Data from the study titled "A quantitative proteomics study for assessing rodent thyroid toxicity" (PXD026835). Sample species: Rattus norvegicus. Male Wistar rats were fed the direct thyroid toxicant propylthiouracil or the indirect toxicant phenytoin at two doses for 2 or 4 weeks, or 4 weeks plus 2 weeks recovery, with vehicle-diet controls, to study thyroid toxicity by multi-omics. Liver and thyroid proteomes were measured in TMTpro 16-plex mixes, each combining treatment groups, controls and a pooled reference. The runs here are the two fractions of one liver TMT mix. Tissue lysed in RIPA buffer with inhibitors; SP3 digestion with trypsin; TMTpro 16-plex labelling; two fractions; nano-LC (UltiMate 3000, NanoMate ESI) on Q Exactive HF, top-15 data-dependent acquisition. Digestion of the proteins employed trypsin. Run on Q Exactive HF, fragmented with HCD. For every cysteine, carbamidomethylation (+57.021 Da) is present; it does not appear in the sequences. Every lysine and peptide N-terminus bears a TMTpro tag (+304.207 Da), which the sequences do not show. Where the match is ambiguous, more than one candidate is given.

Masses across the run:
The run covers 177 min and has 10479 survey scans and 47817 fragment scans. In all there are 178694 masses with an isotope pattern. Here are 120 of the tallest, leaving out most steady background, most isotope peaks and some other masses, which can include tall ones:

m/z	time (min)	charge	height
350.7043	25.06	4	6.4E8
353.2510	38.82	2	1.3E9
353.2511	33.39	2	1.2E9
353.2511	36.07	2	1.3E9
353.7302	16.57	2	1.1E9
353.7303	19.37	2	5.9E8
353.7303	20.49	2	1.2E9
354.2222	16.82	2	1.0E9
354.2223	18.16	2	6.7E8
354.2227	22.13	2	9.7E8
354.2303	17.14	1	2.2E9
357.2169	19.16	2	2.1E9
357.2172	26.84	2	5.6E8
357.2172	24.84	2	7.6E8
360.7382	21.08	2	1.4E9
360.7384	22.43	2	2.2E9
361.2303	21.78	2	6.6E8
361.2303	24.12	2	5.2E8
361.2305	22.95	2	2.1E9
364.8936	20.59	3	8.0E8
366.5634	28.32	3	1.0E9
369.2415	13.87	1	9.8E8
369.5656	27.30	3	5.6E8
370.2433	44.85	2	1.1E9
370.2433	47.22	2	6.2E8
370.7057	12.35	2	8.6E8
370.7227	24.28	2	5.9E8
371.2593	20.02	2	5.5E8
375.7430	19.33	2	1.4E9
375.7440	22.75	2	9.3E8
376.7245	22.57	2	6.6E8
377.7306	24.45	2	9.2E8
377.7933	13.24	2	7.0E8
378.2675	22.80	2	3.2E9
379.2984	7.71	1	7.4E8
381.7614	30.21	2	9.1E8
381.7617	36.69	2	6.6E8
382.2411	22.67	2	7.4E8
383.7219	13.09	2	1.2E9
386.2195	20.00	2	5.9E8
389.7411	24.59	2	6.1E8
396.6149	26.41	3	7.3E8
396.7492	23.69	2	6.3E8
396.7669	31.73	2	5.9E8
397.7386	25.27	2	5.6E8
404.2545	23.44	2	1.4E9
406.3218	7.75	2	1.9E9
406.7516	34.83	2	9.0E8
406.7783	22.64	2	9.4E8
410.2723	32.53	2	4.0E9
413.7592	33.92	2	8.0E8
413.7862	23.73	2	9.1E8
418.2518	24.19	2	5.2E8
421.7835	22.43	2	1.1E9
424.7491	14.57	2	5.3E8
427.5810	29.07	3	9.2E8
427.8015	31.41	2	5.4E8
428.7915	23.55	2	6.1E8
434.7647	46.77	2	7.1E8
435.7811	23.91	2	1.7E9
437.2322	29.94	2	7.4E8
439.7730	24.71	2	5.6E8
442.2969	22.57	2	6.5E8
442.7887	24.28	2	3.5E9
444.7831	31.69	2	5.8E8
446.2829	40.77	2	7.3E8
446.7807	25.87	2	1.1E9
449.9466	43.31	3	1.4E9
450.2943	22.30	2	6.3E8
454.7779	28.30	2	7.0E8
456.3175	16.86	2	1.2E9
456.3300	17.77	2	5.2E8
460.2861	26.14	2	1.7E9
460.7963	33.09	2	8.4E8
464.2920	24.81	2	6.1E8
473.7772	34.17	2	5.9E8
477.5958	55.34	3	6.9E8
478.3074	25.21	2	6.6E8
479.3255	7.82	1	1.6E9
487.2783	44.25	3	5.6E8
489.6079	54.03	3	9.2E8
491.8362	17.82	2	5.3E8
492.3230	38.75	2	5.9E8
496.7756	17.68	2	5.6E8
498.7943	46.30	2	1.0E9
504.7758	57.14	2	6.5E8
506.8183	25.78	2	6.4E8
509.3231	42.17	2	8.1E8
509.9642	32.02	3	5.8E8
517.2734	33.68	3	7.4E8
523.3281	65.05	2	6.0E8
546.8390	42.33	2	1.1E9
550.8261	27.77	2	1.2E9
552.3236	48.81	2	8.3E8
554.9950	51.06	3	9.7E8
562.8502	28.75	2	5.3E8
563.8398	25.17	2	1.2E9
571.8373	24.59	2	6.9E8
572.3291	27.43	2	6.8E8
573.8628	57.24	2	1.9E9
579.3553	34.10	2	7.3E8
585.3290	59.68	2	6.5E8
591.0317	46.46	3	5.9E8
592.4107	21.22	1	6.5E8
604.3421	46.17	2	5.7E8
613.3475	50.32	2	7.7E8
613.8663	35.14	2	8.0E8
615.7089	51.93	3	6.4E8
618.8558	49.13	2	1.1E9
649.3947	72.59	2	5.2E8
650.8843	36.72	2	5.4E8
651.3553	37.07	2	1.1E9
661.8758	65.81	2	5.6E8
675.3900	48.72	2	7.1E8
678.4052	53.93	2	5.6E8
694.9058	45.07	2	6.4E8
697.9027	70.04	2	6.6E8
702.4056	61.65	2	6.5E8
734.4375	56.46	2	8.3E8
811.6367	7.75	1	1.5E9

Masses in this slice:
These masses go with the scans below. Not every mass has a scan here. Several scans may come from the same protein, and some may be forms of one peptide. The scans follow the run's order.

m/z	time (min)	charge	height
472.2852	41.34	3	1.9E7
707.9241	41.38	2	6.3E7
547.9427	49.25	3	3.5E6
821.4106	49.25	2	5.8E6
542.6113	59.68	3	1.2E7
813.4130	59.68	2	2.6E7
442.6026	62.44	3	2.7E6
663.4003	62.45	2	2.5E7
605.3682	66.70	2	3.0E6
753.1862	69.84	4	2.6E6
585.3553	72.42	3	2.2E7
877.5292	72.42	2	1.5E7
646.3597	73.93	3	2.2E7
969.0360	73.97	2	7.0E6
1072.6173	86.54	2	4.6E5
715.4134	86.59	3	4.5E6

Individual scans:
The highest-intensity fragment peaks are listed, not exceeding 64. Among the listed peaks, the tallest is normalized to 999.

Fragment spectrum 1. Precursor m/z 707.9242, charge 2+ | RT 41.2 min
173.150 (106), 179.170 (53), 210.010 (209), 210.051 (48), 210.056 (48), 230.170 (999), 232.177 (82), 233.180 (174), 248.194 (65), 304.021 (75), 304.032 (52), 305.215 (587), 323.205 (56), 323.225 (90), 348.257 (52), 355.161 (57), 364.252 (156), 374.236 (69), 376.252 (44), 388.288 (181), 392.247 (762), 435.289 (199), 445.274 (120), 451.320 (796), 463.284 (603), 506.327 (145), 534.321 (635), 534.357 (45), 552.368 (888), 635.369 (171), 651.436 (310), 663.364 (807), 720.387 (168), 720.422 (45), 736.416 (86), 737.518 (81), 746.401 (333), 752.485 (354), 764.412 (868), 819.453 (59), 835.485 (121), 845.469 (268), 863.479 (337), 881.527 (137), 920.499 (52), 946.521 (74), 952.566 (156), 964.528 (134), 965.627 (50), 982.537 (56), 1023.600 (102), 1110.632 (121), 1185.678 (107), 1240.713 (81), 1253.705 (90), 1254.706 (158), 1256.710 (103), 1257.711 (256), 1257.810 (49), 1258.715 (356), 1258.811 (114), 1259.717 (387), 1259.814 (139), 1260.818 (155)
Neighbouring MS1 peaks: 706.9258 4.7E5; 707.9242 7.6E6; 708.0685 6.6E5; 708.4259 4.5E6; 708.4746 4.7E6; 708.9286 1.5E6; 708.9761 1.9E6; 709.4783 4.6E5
Fragment matches:
y1 +K: 451.320
y2 +T: 552.368
y3 +V: 651.436
y4 +T: 752.485
y5 +E: 881.527
y6 +A: 952.566
y7 +A: 1023.600
b1 +S: 392.247
b2 +A: 463.284
b3 +A: 534.321
b4 +E: 663.364
b5 +T: 764.412
b6 +V: 863.479
b7 +T: 964.528
y2-H2O: 534.357
b2-H2O: 445.274
b5-H2O: 746.401
b6-H2O: 845.469
b7-H2O: 946.521
a1: 364.252
a2: 435.289
a3: 506.327
a4: 635.369
a5: 736.416
a6: 835.485
tag ion: 305.215
Call: SAAETVTK (0.99)

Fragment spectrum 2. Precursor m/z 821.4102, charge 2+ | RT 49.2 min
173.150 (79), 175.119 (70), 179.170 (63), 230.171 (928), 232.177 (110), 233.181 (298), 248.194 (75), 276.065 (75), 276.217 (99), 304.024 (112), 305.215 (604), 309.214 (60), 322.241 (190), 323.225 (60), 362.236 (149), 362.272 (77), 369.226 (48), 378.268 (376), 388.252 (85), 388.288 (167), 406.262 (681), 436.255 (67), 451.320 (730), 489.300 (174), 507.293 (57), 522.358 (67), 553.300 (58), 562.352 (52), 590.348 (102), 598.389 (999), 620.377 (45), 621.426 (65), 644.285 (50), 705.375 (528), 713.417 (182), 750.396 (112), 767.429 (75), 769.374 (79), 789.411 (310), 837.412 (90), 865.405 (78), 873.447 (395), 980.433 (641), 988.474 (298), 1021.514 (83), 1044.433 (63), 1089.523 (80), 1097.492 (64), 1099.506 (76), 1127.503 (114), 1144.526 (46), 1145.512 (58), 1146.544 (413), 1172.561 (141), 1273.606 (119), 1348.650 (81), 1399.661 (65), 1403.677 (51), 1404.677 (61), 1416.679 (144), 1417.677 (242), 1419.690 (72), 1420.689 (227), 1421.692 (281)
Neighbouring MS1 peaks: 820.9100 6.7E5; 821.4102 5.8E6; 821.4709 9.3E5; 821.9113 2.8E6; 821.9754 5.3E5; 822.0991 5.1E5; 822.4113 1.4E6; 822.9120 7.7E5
Fragment matches:
y1 +K: 451.320
y2 +F: 598.389
y3 +D: 713.417
y4 +C: 873.447
y5 +D: 988.474
y6 +T: 1089.523
b1 +T: 406.262
b2 +M(+15.99): 553.300
b4 +TD: 769.374
b6 +CD: 1044.433
y7-CH4SO: 1172.561
b2-CH4SO: 489.300
b3-CH4SO: 590.348
b4-CH4SO: 705.375
b5-CH4SO: 865.405
b6-CH4SO: 980.433
b7-CH4SO: 1127.503
a1: 378.268
precursor-CH4SO^2: 789.411
tag ion: 305.215
Call: TM(+15.99)TDCDFK (0.99)

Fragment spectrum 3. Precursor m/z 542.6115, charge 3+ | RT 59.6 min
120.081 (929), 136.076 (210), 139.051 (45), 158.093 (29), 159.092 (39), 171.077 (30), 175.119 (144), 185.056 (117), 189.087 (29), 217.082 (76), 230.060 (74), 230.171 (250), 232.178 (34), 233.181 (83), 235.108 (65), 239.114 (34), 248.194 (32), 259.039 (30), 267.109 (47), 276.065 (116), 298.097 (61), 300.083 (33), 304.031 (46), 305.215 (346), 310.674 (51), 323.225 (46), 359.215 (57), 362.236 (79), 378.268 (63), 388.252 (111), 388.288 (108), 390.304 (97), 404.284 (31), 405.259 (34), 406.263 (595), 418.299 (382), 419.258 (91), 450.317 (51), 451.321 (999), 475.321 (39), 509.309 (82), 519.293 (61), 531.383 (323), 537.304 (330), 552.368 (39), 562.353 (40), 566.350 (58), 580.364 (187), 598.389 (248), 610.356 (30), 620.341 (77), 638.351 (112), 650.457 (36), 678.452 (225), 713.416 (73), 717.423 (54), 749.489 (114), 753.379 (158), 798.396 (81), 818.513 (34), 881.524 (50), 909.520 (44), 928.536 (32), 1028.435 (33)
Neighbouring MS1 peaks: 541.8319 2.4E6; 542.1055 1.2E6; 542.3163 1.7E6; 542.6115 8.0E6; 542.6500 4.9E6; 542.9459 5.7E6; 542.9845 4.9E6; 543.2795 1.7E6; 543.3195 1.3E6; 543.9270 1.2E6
Against scan 2, the neutral mass is about 15.99 Da lighter. Recurring here: that scan's b1, y1, y2 and y3. Shifted by that mass: that scan's b2 to 537.304, b4 to 753.379, b6 to 1028.435.
Fragment matches:
y1 +K: 451.321
y2 +F: 598.389
y3 +D: 713.416
b1 +T: 406.263
b2 +M: 537.304
b3 +T: 638.351
b4 +D: 753.379
b6 +CD: 1028.435
b2-H2O: 519.293
b3-H2O: 620.341
a1: 378.268
a2: 509.309
a3: 610.356
internal-TD-CO: 189.087
internal-TD: 217.082
internal-DC: 276.065
immonium F: 120.081
tag ion: 305.215
Call: TMTDCDFK (0.99)

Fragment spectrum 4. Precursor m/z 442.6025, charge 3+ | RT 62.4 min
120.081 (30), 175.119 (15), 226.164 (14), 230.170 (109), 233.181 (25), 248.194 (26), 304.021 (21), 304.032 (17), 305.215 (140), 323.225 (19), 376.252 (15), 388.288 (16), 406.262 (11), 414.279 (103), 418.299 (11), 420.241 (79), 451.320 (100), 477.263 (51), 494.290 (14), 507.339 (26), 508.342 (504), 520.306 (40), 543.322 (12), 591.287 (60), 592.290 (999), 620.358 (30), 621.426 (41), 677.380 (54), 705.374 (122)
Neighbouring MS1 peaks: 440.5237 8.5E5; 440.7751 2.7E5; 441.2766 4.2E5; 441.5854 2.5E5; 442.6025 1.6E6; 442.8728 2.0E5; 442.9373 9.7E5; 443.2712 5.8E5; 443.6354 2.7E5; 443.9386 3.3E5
Fragment matches:
y1 +K: 451.320
y1^2: 226.164
y2 +G: 508.342
y3 +L: 621.426
b1 +D: 420.241
b2 +G: 477.263
b3 +D: 592.290
b4 +I: 705.374
a4: 677.380
tag ion: 305.215
Call: DGDILGK (0.99)

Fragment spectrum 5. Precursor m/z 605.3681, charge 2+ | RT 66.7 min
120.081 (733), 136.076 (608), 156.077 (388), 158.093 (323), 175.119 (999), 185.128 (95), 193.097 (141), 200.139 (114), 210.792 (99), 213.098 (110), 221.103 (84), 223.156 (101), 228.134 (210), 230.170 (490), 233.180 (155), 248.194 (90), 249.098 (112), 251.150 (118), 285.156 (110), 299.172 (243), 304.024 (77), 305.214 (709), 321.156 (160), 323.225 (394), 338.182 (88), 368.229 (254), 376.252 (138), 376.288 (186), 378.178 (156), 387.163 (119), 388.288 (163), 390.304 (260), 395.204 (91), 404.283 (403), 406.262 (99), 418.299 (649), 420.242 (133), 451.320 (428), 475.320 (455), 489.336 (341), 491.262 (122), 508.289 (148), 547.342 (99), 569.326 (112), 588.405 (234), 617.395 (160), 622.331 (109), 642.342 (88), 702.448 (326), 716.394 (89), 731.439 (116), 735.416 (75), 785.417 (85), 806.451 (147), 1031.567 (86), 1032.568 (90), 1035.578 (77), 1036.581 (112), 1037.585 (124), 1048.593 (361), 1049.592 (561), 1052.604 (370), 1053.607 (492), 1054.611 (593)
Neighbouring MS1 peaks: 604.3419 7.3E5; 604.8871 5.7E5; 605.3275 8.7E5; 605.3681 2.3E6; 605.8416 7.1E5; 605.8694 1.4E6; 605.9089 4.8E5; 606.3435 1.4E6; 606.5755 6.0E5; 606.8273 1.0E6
Fragment matches:
y1 +R: 175.119
y2 +Y: 338.182
y3 +G: 395.204
y4 +L: 508.289
y5 +N: 622.331
y6 +I: 735.416
y7 +A: 806.451
b1 +V: 404.283
b2 +A: 475.320
b3 +I: 588.405
b4 +N: 702.448
y1-NH3: 158.093
y2-NH3: 321.156
y3-NH3: 378.178
y4-NH3: 491.262
a1: 376.288
internal-NLG: 285.156
internal-AIN: 299.172
immonium Y: 136.076
tag ion: 305.214
Call: VAINLGYR (0.99)

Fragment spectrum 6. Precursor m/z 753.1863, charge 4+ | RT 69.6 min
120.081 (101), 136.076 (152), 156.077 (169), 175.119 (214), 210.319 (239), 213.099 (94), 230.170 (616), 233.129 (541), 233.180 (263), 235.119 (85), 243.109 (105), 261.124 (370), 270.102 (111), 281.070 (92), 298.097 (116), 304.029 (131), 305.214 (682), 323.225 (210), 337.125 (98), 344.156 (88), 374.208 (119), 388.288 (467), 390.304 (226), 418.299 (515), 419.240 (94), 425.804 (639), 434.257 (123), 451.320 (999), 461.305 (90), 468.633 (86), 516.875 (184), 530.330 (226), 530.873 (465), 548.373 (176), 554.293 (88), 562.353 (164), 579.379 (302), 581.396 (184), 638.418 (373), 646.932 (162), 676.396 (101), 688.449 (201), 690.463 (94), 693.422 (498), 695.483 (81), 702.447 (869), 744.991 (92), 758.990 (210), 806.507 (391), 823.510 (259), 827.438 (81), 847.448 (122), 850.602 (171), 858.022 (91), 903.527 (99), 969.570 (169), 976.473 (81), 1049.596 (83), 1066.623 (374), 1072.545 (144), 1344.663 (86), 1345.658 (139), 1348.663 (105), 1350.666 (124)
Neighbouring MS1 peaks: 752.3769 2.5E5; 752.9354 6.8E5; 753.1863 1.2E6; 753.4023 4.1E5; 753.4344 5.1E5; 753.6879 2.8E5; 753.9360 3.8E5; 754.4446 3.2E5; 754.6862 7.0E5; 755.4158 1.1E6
Fragment matches:
y1 +K: 451.320
y2 +Q: 579.379
y3 +N: 693.422
y4 +L: 806.507
y5 +Y: 969.570
y6 +P: 1066.623
b1 +I: 418.299
b2 +K: 850.602
b2^2: 425.804
b4^2 +PI: 530.873
b5^2 +T: 581.396
b6^2 +N: 638.418
b7^2 +Q: 702.447
b8^2 +I: 758.990
b9^2 +E: 823.510
b10^2 +C: 903.527
y2-NH3: 562.353
y3-NH3: 676.396
y6-NH3: 1049.596
a1: 390.304
internal-PY-CO: 233.129
internal-HP: 235.119
internal-NQ: 243.109
internal-PY: 261.124
internal-CH-CO: 270.102
internal-CH: 298.097
internal-TNQ: 344.156
internal-PYL: 374.208
internal-PITNQ: 554.293
immonium Y: 136.076
tag ion: 305.214
Call: IKPITNQIECHPYLNQK with an M+1 precursor (0.99)

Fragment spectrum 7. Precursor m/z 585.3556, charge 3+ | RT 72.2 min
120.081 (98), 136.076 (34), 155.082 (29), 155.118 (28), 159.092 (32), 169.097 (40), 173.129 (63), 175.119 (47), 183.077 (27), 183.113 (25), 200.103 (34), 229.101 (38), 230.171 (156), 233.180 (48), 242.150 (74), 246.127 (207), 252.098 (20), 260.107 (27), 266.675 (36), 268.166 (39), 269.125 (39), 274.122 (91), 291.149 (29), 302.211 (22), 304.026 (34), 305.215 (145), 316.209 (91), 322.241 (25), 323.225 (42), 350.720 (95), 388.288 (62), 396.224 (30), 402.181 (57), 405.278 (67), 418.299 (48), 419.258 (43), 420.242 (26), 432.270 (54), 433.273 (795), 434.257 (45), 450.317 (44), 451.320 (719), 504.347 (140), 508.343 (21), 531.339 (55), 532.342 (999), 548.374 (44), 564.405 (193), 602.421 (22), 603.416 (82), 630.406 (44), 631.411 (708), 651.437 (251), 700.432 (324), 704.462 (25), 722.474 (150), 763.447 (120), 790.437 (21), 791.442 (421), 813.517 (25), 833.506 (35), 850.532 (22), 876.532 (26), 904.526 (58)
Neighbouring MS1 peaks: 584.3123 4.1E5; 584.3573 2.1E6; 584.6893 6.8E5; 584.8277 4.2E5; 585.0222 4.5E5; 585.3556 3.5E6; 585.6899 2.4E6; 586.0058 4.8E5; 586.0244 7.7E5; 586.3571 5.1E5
Fragment matches:
y1 +K: 451.320
y2 +I: 564.405
b1 +Q: 433.273
b2 +V: 532.342
b3 +V: 631.411
a1: 405.278
a2: 504.347
a3: 603.416
internal-CL-CO: 246.127
internal-CL: 274.122
tag ion: 305.215
Call: QVVTNACLIK (0.98)

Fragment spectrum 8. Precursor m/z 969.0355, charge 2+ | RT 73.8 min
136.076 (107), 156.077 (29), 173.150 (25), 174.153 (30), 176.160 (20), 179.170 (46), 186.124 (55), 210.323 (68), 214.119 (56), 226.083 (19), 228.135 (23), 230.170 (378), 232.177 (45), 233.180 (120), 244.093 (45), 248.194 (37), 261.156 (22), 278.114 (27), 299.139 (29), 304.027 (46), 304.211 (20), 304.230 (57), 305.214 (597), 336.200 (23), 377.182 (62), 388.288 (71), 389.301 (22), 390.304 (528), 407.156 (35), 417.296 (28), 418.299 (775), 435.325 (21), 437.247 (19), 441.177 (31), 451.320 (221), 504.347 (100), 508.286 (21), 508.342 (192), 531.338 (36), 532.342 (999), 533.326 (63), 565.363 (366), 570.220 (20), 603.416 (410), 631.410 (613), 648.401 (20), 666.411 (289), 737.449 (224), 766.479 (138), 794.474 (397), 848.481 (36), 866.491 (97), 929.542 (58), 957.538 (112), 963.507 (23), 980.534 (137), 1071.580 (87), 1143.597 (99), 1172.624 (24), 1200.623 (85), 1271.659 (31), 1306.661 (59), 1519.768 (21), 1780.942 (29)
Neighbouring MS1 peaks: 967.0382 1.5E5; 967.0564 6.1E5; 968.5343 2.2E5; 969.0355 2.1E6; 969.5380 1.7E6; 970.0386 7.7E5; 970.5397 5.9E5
Fragment matches:
y1 +K: 451.320
y2 +G: 508.342
y3 +G: 565.363
y4 +T: 666.411
y5 +A: 737.449
y6 +E: 866.491
y7 +N: 980.534
y8 +Y: 1143.597
y9 +Y: 1306.661
y11 +NV: 1519.768
b1 +I: 418.299
b2 +N: 532.342
b3 +V: 631.410
b4 +Y: 794.474
b5 +Y: 957.538
b6 +N: 1071.580
b7 +E: 1200.623
b8 +A: 1271.659
y4-H2O: 648.401
y6-H2O: 848.481
y7-NH3: 963.507
a1: 390.304
a2: 504.347
a3: 603.416
a4: 766.479
a5: 929.542
a7: 1172.624
internal-NV-CO: 186.124
internal-NV: 214.119
internal-NE-H2O: 226.083
internal-NE: 244.093
internal-YN: 278.114
internal-NVY: 377.182
internal-YNE: 407.156
internal-YYN: 441.177
internal-YYNE: 570.220
immonium Y: 136.076
tag ion: 305.214
Call: INVYYNEATGGK (0.99)

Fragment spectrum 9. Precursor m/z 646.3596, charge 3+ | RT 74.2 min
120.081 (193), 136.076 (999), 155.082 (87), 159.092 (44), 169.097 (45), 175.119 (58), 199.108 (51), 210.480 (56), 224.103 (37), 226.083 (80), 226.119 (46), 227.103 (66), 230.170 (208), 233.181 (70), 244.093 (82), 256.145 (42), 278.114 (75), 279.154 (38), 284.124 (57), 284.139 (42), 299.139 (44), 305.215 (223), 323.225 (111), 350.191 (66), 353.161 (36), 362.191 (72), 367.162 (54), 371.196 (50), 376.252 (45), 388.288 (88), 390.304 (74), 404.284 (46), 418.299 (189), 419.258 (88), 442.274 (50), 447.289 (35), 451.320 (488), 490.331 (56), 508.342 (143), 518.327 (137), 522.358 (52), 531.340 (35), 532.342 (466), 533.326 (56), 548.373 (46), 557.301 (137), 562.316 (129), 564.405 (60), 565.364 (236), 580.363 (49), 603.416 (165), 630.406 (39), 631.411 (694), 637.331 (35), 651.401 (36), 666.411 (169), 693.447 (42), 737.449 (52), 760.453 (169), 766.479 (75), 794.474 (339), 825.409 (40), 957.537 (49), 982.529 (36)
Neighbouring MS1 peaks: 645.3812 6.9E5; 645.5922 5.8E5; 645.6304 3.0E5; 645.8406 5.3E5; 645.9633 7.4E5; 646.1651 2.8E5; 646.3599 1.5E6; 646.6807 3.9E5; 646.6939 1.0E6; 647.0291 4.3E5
Same neutral mass as scan 8, in a different charge state and at about the same time. Shared peaks include scan 8's b3, b4, b5, y1, y2, y3, y4 and y5.
Fragment matches:
y1 +K: 451.320
y2 +G: 508.342
y3 +G: 565.364
y4 +T: 666.411
y5 +A: 737.449
b1 +I: 418.299
b2 +N: 532.342
b3 +V: 631.411
b4 +Y: 794.474
b5 +Y: 957.537
y2-H2O: 490.331
a1: 390.304
a3: 603.416
a4: 766.479
internal-NE-H2O: 226.083
internal-NE: 244.093
internal-YN: 278.114
immonium Y: 136.076
tag ion: 305.215
Call: INVYYNEATGGK (0.99)

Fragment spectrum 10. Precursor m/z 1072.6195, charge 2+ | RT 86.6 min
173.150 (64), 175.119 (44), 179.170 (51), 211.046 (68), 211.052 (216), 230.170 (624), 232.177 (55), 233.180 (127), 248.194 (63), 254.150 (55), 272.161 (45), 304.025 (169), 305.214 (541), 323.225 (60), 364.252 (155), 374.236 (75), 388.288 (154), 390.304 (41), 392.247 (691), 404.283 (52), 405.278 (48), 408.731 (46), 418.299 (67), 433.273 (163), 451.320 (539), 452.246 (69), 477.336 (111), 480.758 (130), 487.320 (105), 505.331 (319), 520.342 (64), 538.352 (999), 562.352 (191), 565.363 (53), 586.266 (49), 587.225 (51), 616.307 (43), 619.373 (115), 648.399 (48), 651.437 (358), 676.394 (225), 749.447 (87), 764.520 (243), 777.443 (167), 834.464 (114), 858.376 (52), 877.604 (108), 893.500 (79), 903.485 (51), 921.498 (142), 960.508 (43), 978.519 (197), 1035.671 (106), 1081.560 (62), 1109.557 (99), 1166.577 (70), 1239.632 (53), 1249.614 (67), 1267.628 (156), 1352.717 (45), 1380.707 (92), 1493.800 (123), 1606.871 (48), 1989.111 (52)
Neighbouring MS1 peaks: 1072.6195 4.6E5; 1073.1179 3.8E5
Fragment matches:
y1 +K: 451.320
y2 +S: 538.352
y3 +I: 651.437
y4 +L: 764.520
y5 +L: 877.604
y7 +GT: 1035.671
b1 +S: 392.247
b2 +L: 505.331
b3 +G: 562.352
b4 +G: 619.373
b5 +G: 676.394
b6 +T: 777.443
b7 +G: 834.464
b8 +S: 921.498
b9 +G: 978.519
b10 +M: 1109.557
b11 +G: 1166.577
b12 +T: 1267.628
b13 +L: 1380.707
b14 +L: 1493.800
b15 +I: 1606.871
y2-H2O: 520.342
b2-H2O: 487.320
b8-H2O: 903.485
b9-H2O: 960.508
b12-H2O: 1249.614
a1: 364.252
a2: 477.336
a5: 648.399
a6: 749.447
a8: 893.500
a10: 1081.560
a12: 1239.632
a13: 1352.717
internal-GTL-H2O: 254.150
internal-GTL: 272.161
tag ion: 305.214
Call: SLGGGTGSGMGTLLISK (0.99)

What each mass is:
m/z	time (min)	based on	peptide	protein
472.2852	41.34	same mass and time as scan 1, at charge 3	SAAETVTK	Hspe1
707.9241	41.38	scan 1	SAAETVTK	Hspe1
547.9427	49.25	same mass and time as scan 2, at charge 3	TM(+15.99)TDCDFK	Sult1a1
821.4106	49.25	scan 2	TM(+15.99)TDCDFK	Sult1a1
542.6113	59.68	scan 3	TMTDCDFK	Sult1a1
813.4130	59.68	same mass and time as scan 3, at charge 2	TMTDCDFK	Sult1a1
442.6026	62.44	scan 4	DGDILGK	Hspe1
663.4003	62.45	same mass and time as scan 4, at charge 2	DGDILGK	Hspe1
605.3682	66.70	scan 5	VAINLGYR	Akr1e2
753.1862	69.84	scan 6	IKPITNQIECHPYLNQK with an M+1 precursor	Akr1e2
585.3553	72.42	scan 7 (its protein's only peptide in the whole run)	QVVTNACLIK	Prmt8 (rests on one peptide)
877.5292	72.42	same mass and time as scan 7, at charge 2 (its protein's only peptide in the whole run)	QVVTNACLIK	Prmt8 (rests on one peptide)
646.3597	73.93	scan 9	INVYYNEATGGK	Tubb4b
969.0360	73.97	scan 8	INVYYNEATGGK	Tubb4b
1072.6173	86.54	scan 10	SLGGGTGSGMGTLLISK	Tubb4b (or a close relative)
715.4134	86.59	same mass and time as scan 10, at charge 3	SLGGGTGSGMGTLLISK	Tubb4b (or a close relative)

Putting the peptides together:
- Scans 1 and 4: 2 peptides of 10 kDa heat shock protein, mitochondrial (Hspe1, P26772). These scans cover residues 21-28 and 93-99 of its 102 residues.
- Scans 5 and 6: 2 peptides of 1,5-anhydro-D-fructose reductase (Akr1e2, Q5U1Y4). These scans cover residues 25-32 and 169-185 of its 301 residues.
- Scans 8, 9 and 10: 2 peptides of Tubulin beta-4B chain (Tubb4b, Q6P9T8). These scans cover residues 47-58 and 138-154 of its 445 residues. 1 of the peptides could also come from a close relative.